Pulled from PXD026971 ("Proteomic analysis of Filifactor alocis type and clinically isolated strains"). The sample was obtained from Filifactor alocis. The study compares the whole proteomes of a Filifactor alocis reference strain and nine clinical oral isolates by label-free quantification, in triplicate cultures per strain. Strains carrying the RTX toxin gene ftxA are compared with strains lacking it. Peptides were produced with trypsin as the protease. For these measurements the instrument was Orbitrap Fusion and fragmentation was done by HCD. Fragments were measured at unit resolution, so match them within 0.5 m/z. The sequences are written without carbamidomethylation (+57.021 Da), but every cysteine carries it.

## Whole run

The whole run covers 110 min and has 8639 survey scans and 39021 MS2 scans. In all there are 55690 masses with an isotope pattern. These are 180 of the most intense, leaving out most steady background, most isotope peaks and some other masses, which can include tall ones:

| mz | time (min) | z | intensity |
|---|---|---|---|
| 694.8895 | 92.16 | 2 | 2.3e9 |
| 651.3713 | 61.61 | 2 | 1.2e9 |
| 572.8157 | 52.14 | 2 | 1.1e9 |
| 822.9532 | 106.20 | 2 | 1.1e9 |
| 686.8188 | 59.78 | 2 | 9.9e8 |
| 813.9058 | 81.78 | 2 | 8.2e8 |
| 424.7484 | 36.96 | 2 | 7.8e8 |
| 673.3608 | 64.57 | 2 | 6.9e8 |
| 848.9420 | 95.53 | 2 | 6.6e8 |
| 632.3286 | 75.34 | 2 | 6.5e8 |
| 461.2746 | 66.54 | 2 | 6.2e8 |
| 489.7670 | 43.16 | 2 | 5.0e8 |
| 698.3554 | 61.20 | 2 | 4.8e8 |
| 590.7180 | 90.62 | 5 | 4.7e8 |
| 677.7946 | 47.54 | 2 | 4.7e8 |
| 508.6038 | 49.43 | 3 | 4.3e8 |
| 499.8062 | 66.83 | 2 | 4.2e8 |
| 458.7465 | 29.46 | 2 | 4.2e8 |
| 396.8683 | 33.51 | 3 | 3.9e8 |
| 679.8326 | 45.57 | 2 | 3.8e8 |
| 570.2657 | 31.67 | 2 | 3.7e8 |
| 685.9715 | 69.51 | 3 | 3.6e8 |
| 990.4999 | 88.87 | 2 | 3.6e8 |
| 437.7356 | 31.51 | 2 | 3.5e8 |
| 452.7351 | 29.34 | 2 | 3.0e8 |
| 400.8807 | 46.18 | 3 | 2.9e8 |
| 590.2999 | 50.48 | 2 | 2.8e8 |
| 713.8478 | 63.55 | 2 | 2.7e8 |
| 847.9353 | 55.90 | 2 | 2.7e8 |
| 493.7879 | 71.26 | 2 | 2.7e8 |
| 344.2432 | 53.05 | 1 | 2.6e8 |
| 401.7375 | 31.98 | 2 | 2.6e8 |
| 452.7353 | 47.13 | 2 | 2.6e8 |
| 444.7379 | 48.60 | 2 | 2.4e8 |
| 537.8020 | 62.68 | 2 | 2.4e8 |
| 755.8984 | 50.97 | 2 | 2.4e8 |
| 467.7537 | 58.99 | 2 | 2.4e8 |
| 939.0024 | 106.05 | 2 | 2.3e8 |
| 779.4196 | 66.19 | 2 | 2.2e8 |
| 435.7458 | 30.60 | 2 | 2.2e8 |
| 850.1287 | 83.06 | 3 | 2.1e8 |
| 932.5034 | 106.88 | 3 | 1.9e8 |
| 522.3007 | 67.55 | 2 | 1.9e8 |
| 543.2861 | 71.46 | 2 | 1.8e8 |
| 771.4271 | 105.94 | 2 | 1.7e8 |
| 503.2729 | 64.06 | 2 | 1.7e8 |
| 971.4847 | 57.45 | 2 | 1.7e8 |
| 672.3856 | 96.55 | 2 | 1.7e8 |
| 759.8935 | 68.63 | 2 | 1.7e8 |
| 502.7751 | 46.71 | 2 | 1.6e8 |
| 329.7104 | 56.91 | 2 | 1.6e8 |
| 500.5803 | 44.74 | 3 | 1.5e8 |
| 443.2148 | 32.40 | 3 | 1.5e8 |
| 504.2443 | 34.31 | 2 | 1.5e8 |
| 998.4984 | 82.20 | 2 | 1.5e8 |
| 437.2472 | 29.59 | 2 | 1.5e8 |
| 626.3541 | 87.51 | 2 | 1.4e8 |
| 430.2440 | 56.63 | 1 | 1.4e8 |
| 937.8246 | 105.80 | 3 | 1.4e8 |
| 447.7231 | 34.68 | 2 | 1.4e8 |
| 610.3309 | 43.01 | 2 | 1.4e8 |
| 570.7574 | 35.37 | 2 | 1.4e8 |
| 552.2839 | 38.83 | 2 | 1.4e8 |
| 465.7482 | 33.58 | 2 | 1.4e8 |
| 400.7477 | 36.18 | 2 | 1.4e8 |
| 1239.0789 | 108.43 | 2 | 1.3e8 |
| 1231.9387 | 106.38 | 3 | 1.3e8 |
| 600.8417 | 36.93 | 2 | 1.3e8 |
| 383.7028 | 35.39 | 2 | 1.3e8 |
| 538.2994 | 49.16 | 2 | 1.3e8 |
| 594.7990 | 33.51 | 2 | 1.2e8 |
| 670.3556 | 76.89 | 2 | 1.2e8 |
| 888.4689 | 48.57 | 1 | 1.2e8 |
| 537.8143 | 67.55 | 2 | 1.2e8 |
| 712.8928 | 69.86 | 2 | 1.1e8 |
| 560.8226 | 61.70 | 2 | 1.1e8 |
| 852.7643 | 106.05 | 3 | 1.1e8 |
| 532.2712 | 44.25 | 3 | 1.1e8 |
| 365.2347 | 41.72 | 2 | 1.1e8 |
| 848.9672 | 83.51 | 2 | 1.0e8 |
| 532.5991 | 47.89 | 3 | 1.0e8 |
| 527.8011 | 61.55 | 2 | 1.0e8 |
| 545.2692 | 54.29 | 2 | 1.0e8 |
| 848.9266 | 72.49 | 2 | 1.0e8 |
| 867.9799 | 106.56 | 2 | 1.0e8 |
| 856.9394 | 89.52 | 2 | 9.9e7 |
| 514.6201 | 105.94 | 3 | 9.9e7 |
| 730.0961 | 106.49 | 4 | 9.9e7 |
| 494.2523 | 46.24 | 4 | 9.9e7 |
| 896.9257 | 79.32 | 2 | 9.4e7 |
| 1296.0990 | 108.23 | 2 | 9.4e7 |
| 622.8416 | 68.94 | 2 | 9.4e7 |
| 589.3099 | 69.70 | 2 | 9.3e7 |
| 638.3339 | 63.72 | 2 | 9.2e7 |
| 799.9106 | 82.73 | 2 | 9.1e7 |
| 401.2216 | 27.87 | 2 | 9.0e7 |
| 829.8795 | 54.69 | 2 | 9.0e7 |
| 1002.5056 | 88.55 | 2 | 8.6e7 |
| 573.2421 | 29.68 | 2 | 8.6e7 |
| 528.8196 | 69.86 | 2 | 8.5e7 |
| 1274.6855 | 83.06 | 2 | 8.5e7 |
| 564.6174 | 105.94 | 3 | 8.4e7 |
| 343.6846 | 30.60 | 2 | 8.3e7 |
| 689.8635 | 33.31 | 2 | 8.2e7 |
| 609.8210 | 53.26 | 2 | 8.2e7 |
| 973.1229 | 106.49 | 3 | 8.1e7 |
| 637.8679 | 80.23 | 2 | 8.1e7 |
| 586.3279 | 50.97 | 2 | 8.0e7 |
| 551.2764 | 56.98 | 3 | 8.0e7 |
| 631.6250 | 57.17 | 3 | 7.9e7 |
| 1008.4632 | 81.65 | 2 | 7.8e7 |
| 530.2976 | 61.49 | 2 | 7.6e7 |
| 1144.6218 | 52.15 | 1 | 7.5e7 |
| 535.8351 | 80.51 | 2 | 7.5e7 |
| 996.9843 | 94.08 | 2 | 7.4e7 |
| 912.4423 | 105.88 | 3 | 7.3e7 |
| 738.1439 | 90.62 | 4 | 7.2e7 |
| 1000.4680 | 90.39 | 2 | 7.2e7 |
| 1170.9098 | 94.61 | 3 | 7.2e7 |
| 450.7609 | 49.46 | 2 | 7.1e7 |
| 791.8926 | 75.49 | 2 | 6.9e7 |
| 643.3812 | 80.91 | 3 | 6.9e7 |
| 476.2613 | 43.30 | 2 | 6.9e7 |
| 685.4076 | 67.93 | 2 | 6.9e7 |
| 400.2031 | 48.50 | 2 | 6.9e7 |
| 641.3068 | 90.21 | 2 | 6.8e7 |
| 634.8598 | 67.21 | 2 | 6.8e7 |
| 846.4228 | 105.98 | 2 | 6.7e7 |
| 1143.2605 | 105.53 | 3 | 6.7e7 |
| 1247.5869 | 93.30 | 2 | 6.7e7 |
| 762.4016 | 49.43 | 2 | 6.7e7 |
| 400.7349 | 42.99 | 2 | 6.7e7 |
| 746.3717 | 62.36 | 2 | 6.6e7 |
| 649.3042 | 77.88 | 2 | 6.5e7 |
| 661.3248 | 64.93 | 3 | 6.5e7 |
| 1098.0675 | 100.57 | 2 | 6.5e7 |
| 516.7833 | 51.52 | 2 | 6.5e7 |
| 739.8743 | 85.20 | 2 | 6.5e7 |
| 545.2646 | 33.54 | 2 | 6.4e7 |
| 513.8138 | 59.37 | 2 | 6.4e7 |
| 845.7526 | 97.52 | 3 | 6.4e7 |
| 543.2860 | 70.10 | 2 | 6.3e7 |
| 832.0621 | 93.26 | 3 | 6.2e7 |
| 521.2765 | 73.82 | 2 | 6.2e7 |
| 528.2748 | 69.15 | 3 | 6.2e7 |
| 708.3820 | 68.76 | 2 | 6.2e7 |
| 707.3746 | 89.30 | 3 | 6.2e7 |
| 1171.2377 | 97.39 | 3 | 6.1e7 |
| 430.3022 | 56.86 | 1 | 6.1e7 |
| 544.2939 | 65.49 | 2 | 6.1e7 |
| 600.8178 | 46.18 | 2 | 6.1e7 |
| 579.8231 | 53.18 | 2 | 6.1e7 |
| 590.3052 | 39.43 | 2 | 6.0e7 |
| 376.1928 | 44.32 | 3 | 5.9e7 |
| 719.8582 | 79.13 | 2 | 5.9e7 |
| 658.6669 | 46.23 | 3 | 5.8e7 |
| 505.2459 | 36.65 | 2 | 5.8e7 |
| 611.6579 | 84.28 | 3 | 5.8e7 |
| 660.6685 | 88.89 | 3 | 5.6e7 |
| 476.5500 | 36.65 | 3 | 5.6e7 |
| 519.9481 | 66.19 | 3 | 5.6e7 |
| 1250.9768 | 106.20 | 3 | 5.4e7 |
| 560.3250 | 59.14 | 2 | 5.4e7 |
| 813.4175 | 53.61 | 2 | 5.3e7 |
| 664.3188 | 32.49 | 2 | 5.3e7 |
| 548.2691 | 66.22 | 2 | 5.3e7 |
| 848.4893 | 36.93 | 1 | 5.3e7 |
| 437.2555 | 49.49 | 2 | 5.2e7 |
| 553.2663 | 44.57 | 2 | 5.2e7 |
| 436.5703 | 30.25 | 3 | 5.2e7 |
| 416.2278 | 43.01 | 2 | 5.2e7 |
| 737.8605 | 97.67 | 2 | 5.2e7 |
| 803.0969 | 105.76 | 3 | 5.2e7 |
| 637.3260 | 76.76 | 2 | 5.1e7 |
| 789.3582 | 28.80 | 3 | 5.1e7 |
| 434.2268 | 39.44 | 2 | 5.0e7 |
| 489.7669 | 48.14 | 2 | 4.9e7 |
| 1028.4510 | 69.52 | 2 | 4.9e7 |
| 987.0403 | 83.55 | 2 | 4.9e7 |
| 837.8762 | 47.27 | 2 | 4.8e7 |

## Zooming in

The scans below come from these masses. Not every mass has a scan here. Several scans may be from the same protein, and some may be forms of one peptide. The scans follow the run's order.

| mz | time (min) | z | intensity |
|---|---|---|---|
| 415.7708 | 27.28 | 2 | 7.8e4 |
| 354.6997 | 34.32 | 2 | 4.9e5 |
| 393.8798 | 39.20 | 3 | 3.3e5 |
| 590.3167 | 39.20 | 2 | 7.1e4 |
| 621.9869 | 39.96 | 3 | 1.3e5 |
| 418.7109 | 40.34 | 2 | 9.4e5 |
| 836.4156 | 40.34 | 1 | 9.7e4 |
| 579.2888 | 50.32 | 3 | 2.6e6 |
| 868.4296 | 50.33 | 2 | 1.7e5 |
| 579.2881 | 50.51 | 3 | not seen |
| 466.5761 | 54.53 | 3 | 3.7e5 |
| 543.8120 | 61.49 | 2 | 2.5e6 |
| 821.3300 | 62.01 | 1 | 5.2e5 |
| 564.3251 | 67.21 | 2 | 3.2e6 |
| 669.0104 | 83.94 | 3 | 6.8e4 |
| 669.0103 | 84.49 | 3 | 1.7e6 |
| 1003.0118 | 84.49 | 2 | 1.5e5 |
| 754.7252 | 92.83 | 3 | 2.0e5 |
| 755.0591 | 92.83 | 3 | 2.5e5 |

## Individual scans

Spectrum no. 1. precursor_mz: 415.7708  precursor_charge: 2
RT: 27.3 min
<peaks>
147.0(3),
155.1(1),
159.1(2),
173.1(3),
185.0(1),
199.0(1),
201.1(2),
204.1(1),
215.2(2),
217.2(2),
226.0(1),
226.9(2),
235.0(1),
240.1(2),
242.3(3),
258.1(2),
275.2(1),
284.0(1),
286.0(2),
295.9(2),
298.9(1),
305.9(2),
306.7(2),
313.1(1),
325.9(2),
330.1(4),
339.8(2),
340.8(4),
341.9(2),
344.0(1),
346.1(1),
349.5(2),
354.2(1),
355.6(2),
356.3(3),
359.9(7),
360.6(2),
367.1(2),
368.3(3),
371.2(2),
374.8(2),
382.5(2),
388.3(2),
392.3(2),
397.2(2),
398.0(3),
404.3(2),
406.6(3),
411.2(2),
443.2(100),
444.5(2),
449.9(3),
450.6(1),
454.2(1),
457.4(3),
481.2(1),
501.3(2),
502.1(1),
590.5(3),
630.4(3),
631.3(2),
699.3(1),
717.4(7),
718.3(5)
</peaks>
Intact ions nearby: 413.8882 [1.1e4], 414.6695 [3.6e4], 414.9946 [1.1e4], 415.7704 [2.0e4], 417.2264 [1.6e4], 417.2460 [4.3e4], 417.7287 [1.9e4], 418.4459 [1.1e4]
Assigned peaks:
mz,ion
147.0,y1
501.3,y4
630.4,y5
717.4,y6
330.1,b3
443.2,b4
371.2,y3-NH3
173.1,a2
Matches:
1. LSELLKK, probability 0.99
From: Phosphoglycerate kinase (pgk, D6GSK8)

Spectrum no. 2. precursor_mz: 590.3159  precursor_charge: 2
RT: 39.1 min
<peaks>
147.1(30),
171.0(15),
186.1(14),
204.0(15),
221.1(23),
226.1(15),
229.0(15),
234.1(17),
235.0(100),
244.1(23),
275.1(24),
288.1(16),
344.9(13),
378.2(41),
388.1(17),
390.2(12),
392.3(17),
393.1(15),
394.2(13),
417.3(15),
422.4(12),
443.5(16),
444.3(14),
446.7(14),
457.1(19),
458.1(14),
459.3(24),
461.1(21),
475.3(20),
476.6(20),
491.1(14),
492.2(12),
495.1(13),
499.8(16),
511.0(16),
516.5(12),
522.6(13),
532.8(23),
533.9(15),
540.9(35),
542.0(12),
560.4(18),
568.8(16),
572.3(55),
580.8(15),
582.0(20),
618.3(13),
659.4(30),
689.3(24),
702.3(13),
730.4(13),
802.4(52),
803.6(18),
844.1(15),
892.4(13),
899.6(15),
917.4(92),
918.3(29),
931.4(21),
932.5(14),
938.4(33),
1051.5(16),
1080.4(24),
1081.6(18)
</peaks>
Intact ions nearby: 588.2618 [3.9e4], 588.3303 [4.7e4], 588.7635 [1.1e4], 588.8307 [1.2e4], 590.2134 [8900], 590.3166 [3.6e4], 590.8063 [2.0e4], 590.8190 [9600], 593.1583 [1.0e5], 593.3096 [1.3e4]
Assigned peaks:
mz,ion
147.1,y1
275.1,y2
390.2,y3
461.1,y4
560.4,y5
689.3,y6
802.4,y7
917.4,y8
459.3,y8++
1080.4,y9
540.9,y9++
378.2,b3
491.1,b4
235.0,a2
803.6,y7 isotope
918.3,y8 isotope
1081.6,y9 isotope
Matches:
1. VYDLEVADKK, probability 0.99
From: Phosphoglycerate kinase (pgk, D6GSK8)

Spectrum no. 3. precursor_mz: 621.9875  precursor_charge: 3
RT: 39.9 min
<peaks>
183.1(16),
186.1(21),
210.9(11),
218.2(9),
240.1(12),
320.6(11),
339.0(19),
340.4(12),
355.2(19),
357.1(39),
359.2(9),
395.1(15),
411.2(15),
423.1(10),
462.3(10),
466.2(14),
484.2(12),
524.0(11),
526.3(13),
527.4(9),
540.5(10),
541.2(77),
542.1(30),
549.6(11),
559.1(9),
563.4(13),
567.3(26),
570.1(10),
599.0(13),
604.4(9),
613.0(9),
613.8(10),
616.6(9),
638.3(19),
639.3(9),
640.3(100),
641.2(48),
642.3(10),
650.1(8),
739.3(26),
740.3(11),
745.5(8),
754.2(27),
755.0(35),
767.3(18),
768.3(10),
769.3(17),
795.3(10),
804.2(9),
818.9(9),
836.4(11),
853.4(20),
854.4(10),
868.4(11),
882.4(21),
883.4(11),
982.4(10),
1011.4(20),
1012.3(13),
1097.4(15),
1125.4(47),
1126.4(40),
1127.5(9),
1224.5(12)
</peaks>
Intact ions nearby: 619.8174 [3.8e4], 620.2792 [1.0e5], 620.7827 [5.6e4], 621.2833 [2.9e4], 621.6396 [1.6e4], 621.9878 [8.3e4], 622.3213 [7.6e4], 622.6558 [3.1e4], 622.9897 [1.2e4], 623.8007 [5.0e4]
Assigned peaks:
mz,ion
218.2,y2
355.2,y3
484.2,y4
541.2,y5
640.3,y6
320.6,y6++
739.3,y7
853.4,y8
982.4,y9
1097.4,y10
613.8,y11++
754.2,y14++
868.4,y16++
357.1,b3
567.3,b5
638.3,b6
767.3,b7
882.4,b8
1011.4,b9
1125.4,b10
563.4,b10++
1224.5,b11
613.0,b11++
836.4,y8-NH3
549.6,y10++ or b15+++
542.1,y5 isotope
639.3,b6 isotope
641.2,y6 isotope
740.3,y7 isotope
768.3,b7 isotope
854.4,y8 isotope
883.4,b8 isotope
1012.3,b9 isotope
1126.4,b10 isotope
Matches:
1. KEVPLAEDENVVGEHAK, probability 0.99
From: Phosphoglycerate kinase (pgk, D6GSK8)

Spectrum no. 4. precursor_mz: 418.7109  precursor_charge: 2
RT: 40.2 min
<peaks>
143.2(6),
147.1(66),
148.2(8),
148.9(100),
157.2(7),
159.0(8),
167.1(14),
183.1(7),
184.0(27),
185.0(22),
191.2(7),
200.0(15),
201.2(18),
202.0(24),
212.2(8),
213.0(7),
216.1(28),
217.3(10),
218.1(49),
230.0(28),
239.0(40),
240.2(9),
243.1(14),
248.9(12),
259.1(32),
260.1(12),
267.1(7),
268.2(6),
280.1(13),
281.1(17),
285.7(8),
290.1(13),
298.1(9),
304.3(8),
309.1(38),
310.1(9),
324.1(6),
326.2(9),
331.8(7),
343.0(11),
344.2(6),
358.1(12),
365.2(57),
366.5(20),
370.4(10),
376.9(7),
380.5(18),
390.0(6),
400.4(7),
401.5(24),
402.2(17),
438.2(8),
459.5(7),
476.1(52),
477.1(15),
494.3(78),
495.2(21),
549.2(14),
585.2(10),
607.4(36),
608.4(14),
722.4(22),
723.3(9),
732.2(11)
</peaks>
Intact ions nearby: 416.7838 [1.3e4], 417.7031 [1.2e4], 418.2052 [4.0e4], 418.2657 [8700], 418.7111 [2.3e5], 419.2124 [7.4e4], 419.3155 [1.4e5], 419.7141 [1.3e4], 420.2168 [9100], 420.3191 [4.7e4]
Assigned peaks:
mz,ion
147.1,y1
218.1,y2
365.2,y3
494.3,y4
607.4,y5
304.3,y5++
722.4,y6
230.0,b2
343.0,b3
201.2,y2-NH3
202.0,a2
495.2,y4 isotope
608.4,y5 isotope
723.3,y6 isotope
Matches:
1. NDLEFAK, probability 0.99
From: Phosphoglycerate kinase (pgk, D6GSK8)

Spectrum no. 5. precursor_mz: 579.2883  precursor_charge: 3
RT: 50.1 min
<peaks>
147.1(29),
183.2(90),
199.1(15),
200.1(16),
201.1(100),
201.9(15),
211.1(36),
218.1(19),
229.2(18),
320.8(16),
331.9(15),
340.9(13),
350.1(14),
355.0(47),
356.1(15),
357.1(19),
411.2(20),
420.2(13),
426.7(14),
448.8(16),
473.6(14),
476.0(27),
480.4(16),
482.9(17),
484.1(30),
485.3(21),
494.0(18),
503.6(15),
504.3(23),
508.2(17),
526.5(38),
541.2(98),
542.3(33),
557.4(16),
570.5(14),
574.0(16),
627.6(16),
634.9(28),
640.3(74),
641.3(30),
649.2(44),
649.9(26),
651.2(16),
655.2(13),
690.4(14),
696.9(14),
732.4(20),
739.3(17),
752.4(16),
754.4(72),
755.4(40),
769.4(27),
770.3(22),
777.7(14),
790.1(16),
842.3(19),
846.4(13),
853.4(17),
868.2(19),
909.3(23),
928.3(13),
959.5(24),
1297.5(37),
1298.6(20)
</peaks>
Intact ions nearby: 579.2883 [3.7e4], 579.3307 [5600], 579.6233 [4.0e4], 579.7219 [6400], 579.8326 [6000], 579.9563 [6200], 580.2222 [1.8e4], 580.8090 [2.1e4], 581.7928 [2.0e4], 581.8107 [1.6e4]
Against scan 3, this peptide measures about 128.10 Da lighter. Shared peaks include that scan's y3, y4, y5, y6, y6++, y7, y8 and y14++. Shifted by that mass: that scan's b3 to 229.2 (b2 here).
Assigned peaks:
mz,ion
147.1,y1
218.1,y2
355.0,y3
484.1,y4
541.2,y5
640.3,y6
320.8,y6++
739.3,y7
853.4,y8
1297.5,y12
649.2,y12++
754.4,y14++
229.2,b2
200.1,y2-H2O
696.9,y13-H2O++
211.1,b2-H2O
201.1,a2
411.2,a4
356.1,y3 isotope
542.3,y5 isotope
641.3,y6 isotope
1298.6,y12 isotope
Matches:
1. EVPLAEDENVVGEHAK, probability 0.99
From: Phosphoglycerate kinase (pgk, D6GSK8)

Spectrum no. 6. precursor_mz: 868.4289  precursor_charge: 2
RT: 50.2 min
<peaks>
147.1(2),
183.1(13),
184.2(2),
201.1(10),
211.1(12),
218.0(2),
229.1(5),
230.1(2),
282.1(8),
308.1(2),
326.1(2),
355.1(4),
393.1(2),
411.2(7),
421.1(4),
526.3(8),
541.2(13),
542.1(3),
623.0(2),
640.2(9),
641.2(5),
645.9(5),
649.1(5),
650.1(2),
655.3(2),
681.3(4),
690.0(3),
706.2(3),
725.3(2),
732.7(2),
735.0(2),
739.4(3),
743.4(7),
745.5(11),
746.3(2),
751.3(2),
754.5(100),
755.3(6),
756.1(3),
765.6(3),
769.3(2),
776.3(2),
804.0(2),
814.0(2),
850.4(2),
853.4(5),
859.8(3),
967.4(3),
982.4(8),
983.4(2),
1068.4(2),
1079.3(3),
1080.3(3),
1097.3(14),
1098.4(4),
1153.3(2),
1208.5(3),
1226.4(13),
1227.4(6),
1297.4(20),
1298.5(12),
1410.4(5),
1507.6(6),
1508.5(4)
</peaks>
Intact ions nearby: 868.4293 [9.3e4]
The same neutral mass as scan 5, in a different charge state and at about the same time. Recurring here: scan 5's y2, y3, y5, y6, y7, y8, y12 and y12++.
Assigned peaks:
mz,ion
147.1,y1
218.0,y2
355.1,y3
541.2,y5
640.2,y6
739.4,y7
853.4,y8
982.4,y9
1097.3,y10
1226.4,y11
1297.4,y12
649.1,y12++
1410.4,y13
1507.6,y14
804.0,y15++
229.1,b2
326.1,b3
1208.5,y11-H2O
745.5,y14-H2O++
211.1,b2-H2O
308.1,b3-H2O
421.1,b4-H2O
411.2,a4
201.1,a2 or y2-NH3
754.5,y14++ or b7
542.1,y5 isotope
641.2,y6 isotope
983.4,y9 isotope
1098.4,y10 isotope
1227.4,y11 isotope
1298.5,y12 isotope
1508.5,y14 isotope
Matches:
1. EVPLAEDENVVGEHAK, probability 0.99
From: Phosphoglycerate kinase (pgk, D6GSK8)

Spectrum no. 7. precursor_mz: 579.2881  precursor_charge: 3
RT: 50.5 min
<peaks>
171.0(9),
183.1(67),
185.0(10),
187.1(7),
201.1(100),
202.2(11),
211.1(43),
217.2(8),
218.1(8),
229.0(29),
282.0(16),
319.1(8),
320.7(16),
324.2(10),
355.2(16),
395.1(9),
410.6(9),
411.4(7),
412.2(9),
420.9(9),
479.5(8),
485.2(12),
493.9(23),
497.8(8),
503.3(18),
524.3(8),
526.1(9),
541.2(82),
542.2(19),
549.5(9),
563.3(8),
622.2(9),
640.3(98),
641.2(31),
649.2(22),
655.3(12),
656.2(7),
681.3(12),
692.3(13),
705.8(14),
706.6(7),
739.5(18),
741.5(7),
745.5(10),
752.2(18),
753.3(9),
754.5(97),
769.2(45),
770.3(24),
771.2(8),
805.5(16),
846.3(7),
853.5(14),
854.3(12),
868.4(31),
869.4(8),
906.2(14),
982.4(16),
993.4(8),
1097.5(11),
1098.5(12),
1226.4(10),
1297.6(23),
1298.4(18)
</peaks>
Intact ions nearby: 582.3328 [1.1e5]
Same precursor as scan 5 and at about the same time. Shared peaks include that scan's y3, y5, y6, y7, y8, y12, y12++ and y14++.
Assigned peaks:
mz,ion
218.1,y2
355.2,y3
541.2,y5
640.3,y6
739.5,y7
853.5,y8
982.4,y9
1097.5,y10
549.5,y10++
1226.4,y11
1297.6,y12
649.2,y12++
705.8,y13++
754.5,y14++
503.3,y14+++
229.0,b2
524.3,y5-NH3
745.5,y14-H2O++
201.1,a2
622.2,y6-H2O or b6-NH3
542.2,y5 isotope
641.2,y6 isotope
1298.4,y12 isotope
Matches:
1. EVPLAEDENVVGEHAK, probability 0.99
From: Phosphoglycerate kinase (pgk, D6GSK8)

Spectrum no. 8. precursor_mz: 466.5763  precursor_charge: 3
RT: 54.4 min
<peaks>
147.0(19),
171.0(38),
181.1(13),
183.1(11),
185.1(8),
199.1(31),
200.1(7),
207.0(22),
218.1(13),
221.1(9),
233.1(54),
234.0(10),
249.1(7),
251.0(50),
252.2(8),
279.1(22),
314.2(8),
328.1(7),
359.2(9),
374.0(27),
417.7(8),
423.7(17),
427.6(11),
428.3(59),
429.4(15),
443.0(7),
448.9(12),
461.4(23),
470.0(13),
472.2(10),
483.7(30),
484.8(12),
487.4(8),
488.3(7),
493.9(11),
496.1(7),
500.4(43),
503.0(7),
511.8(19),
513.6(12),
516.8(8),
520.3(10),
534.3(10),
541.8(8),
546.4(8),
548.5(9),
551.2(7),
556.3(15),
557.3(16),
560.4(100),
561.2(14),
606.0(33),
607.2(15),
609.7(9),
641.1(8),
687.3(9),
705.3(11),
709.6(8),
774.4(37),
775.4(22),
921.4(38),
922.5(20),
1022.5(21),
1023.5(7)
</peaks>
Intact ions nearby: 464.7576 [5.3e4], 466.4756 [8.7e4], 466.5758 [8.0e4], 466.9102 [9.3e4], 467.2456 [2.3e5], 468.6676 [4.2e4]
Assigned peaks:
mz,ion
147.0,y1
218.1,y2
428.3,y4
556.3,y5
687.3,y6
774.4,y7
921.4,y8
461.4,y8++
1022.5,y9
511.8,y9++
560.4,y10++
374.0,y10+++
279.1,b2
534.3,b9++
314.2,y3-NH3
551.2,y10-H2O++
251.0,a2
429.4,y4 isotope
775.4,y7 isotope
922.5,y8 isotope
1023.5,y9 isotope
Matches:
1. YDPTFSMKPIAK, probability 0.99
From: Phosphoglycerate kinase (pgk, D6GSK8)

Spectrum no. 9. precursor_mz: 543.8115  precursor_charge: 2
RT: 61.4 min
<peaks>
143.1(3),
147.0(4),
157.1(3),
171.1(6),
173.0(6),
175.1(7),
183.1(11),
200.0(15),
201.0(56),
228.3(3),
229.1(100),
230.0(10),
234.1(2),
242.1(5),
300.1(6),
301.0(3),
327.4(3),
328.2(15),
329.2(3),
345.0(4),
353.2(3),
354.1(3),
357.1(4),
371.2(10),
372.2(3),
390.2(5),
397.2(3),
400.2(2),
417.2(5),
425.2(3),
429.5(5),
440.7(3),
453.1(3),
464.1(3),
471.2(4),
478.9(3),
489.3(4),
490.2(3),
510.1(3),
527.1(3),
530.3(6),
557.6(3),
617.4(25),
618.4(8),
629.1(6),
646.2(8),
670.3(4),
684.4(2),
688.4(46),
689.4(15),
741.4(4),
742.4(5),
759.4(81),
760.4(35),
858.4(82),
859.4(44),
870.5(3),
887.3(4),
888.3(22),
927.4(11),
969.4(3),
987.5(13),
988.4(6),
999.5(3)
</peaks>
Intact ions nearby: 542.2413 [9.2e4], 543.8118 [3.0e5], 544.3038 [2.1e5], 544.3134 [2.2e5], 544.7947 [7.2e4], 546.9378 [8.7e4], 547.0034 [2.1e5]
Assigned peaks:
mz,ion
175.1,y1
417.2,y3
530.3,y4
617.4,y5
688.4,y6
759.4,y7
858.4,y8
987.5,y9
229.1,b2
328.2,b3
157.1,y1-H2O
400.2,y3-NH3
741.4,y7-H2O
742.4,y7-NH3
969.4,y9-H2O
201.0,a2
371.2,a4
618.4,y5 isotope
689.4,y6 isotope
760.4,y7 isotope
859.4,y8 isotope
988.4,y9 isotope
Matches:
1. VEVAASLLER, probability 0.99
From: Phosphoglycerate kinase (pgk, D6GSK8)

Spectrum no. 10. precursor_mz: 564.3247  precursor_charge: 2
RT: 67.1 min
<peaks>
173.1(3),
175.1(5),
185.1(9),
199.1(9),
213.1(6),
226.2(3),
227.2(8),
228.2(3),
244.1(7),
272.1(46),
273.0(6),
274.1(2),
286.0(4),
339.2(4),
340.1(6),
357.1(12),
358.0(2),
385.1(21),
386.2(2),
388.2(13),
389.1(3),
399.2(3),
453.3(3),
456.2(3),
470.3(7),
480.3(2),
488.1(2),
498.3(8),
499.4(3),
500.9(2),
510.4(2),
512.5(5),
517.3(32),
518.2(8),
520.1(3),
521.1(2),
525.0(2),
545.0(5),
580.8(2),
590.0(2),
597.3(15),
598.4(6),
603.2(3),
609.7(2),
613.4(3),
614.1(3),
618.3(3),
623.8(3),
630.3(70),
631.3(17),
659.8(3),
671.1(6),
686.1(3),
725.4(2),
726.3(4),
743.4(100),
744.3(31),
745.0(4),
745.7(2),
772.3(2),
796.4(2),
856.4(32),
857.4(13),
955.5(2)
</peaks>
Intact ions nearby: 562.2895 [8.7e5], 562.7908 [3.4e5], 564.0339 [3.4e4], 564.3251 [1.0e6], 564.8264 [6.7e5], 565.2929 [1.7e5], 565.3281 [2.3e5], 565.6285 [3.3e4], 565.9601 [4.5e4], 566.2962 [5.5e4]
Assigned peaks:
mz,ion
175.1,y1
274.1,y2
388.2,y3
517.3,y4
630.3,y5
743.4,y6
856.4,y7
955.5,y8
173.1,b2
272.1,b3
385.1,b4
498.3,b5
613.4,y5-NH3
725.4,y6-H2O
726.3,y6-NH3
480.3,b5-H2O
244.1,a3
357.1,a4
470.3,a5
386.2,b4 isotope
389.1,y3 isotope
499.4,b5 isotope
518.2,y4 isotope
631.3,y5 isotope
744.3,y6 isotope
857.4,y7 isotope
Matches:
1. GDVILLENVR, probability 0.99
From: Phosphoglycerate kinase (pgk, D6GSK8)

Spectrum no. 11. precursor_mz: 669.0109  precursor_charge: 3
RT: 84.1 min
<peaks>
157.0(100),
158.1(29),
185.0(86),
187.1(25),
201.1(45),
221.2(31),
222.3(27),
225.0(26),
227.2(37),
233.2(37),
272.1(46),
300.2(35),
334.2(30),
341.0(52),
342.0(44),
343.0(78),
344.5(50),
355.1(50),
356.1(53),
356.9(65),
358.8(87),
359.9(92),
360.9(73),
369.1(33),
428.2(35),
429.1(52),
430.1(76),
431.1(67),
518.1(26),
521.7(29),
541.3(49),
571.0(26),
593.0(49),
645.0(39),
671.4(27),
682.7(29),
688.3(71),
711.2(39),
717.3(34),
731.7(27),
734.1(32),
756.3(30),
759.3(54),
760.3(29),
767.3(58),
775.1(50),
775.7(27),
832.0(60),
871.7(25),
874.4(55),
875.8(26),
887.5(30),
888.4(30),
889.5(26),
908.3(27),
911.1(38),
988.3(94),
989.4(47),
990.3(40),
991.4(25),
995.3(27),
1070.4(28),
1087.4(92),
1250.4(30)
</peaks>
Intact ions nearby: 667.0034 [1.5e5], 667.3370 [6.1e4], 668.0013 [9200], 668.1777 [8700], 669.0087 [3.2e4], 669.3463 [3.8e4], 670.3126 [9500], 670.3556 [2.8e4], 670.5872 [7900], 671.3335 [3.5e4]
Assigned peaks:
mz,ion
541.3,y5
688.3,y6
759.3,y7
874.4,y8
988.3,y9
1087.4,y10
1250.4,y11
682.7,y12++
775.1,y14++
832.0,y15++
875.8,y16++
911.1,y17++
185.0,b2
343.0,b4
671.4,y6-NH3
1070.4,y10-NH3
157.0,a2 or y1-H2O
760.3,y7 isotope
989.4,y9 isotope
Matches:
1. ALASLADLYVNDAFGTAHR, probability 0.99
From: Phosphoglycerate kinase (pgk, D6GSK8)

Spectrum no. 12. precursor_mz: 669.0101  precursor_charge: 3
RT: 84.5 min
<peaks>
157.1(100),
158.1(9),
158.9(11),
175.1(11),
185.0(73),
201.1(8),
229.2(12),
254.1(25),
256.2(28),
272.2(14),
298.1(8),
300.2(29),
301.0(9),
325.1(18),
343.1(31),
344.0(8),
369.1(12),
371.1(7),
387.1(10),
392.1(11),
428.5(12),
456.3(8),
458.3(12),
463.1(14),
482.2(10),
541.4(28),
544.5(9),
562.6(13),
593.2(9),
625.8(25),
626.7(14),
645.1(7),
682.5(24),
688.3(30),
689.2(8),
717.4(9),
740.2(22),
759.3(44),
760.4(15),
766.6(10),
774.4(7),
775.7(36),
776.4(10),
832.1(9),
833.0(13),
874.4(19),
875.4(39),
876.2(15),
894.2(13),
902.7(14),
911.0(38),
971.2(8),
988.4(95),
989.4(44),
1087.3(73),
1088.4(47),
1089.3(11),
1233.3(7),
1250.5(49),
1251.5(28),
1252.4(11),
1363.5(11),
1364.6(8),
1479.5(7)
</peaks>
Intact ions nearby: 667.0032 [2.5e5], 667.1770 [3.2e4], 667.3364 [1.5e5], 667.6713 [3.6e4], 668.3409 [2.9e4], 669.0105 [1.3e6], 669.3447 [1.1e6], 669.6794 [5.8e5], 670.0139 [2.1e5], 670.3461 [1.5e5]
The same precursor as scan 11 and at about the same time. The peaks in common include scan 11's y8, y9, y10, y11, y12++, y15++, y16++ and y17++.
Assigned peaks:
mz,ion
175.1,y1
541.4,y5
688.3,y6
759.3,y7
874.4,y8
988.4,y9
1087.3,y10
544.5,y10++
1250.5,y11
625.8,y11++
1363.5,y12
682.5,y12++
740.2,y13++
775.7,y14++
832.1,y15++
875.4,y16++
911.0,y17++
185.0,b2
256.2,b3
343.1,b4
456.3,b5
371.1,y7-H2O++
325.1,b4-H2O
157.1,a2 or y1-H2O
689.2,y6 isotope
760.4,y7 isotope
989.4,y9 isotope
1088.4,y10 isotope
1251.5,y11 isotope
1364.6,y12 isotope
Matches:
1. ALASLADLYVNDAFGTAHR, probability 0.99
From: Phosphoglycerate kinase (pgk, D6GSK8)

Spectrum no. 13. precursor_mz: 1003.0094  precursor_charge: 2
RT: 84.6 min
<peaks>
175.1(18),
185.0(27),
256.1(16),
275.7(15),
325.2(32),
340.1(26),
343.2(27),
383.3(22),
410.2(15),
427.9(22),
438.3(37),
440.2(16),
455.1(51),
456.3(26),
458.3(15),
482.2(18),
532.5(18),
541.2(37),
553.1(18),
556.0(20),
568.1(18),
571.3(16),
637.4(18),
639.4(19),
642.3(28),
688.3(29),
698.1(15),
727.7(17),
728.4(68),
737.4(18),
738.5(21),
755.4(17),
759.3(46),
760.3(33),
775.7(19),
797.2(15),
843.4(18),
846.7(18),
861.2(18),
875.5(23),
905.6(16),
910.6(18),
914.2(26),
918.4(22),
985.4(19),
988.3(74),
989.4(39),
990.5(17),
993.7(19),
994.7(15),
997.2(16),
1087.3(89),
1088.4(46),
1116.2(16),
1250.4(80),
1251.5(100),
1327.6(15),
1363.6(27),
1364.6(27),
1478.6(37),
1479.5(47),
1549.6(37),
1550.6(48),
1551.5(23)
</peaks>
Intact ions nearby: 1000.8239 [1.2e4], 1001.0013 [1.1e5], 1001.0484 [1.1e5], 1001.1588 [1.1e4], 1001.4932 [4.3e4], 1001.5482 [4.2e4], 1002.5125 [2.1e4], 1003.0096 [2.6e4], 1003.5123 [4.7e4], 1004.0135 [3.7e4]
The same neutral mass as scan 12, at another charge and at about the same time. The peaks in common include scan 12's y5, y6, y7, y9, y10, y11, y12 and y16++.
Assigned peaks:
mz,ion
175.1,y1
541.2,y5
688.3,y6
759.3,y7
988.3,y9
1087.3,y10
1250.4,y11
1363.6,y12
1478.6,y13
1549.6,y14
875.5,y16++
185.0,b2
256.1,b3
343.2,b4
642.3,b7
755.4,b8
918.4,b9
325.2,b4-H2O
737.4,b8-H2O
989.4,y9 isotope
1088.4,y10 isotope
1364.6,y12 isotope
Matches:
1. ALASLADLYVNDAFGTAHR, probability 0.99
From: Phosphoglycerate kinase (pgk, D6GSK8)

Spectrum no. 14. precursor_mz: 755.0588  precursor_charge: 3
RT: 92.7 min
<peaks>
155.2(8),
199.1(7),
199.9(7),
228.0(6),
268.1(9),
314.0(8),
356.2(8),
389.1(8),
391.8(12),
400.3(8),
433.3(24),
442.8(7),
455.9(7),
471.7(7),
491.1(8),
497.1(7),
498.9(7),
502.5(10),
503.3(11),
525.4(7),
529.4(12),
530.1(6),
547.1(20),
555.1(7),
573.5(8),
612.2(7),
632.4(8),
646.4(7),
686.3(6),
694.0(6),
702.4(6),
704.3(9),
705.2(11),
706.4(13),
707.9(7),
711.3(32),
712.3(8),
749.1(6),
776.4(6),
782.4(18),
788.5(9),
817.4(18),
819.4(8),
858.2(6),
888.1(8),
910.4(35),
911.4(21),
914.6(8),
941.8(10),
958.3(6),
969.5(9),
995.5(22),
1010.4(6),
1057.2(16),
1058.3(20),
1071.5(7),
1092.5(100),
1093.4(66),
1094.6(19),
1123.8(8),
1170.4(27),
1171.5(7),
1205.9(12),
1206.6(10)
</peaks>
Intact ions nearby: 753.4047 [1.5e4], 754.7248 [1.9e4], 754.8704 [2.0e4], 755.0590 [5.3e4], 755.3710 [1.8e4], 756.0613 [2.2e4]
Assigned peaks:
mz,ion
389.1,y3
502.5,y4
706.4,y6
995.5,y9
1092.5,y10
776.4,y14++
555.1,b6
612.2,b7
711.3,b8
356.2,b8++
782.4,b9
391.8,b9++
910.4,b10
455.9,b10++
529.4,b11++
1058.3,b21++
632.4,y5-NH3
819.4,y7-H2O
704.3,b15-H2O++
268.1,a3
817.4,y15-NH3++ or y15-H2O++
712.3,b8 isotope
911.4,b10 isotope
1093.4,y10 isotope
Matches:
1. AHSSTAGVAQFLPSAMGFLIEK as its M+1 isotope, probability 0.99
From: Phosphoglycerate kinase (pgk, D6GSK8)

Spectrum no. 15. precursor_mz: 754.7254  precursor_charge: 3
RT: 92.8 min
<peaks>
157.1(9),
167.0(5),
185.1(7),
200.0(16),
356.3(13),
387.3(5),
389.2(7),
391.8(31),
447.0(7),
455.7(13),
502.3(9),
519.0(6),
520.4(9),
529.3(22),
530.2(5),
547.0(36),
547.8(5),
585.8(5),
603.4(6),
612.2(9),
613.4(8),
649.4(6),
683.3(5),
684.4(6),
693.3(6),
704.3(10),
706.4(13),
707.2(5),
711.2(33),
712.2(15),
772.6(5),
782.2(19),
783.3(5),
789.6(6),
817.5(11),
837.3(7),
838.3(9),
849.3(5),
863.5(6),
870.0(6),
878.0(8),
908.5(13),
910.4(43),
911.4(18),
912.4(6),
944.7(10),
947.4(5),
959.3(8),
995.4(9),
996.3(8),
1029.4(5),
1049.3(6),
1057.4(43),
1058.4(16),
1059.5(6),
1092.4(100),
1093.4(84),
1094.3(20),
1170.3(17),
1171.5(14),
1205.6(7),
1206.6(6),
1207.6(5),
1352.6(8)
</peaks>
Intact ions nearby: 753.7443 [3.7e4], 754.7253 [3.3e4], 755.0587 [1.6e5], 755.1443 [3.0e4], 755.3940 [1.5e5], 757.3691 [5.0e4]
Assigned peaks:
mz,ion
389.2,y3
502.3,y4
649.4,y5
706.4,y6
837.3,y7
908.5,y8
995.4,y9
1092.4,y10
547.0,y10++
1205.6,y11
603.4,y11++
1352.6,y12
612.2,b7
711.2,b8
356.3,b8++
782.2,b9
391.8,b9++
910.4,b10
455.7,b10++
1057.4,b11
529.3,b11++
585.8,b12++
693.3,b8-H2O
520.4,b11-H2O++
704.3,b15-H2O++
683.3,a8
707.2,y6 isotope
712.2,b8 isotope
783.3,b9 isotope
911.4,b10 isotope
1093.4,y10 isotope
1206.6,y11 isotope
Matches:
1. AHSSTAGVAQFLPSAMGFLIEK, probability 0.99
From: Phosphoglycerate kinase (pgk, D6GSK8)

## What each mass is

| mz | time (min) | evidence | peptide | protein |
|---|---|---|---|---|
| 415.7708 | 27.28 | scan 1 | LSELLKK | pgk |
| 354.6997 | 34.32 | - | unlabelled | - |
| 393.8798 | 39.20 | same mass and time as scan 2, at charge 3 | VYDLEVADKK | pgk |
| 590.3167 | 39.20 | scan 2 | VYDLEVADKK | pgk |
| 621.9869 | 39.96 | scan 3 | KEVPLAEDENVVGEHAK | pgk |
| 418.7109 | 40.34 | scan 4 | NDLEFAK | pgk |
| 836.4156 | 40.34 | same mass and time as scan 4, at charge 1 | NDLEFAK | pgk |
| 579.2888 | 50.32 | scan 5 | EVPLAEDENVVGEHAK | pgk |
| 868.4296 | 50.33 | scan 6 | EVPLAEDENVVGEHAK | pgk |
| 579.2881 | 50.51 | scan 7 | EVPLAEDENVVGEHAK | pgk |
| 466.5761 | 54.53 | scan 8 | YDPTFSMKPIAK | pgk |
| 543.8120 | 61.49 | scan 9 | VEVAASLLER | pgk |
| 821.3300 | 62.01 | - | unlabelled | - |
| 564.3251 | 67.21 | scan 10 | GDVILLENVR | pgk |
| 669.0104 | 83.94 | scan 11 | ALASLADLYVNDAFGTAHR | pgk |
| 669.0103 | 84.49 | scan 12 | ALASLADLYVNDAFGTAHR | pgk |
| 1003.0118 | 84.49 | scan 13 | ALASLADLYVNDAFGTAHR | pgk |
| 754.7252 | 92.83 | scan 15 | AHSSTAGVAQFLPSAMGFLIEK | pgk |
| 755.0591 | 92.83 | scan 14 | AHSSTAGVAQFLPSAMGFLIEK as its M+1 isotope | pgk |

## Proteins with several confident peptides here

- Scans 1, 2, 3, 4, 5, 6, 7, 8, 9, 10, 11, 12, 13, 14 and 15: 10 peptides of Phosphoglycerate kinase (pgk, D6GSK8). These scans cover residues 7-16, 68-79, 81-103, 112-121, 129-176 and 246-255 of its 396 residues.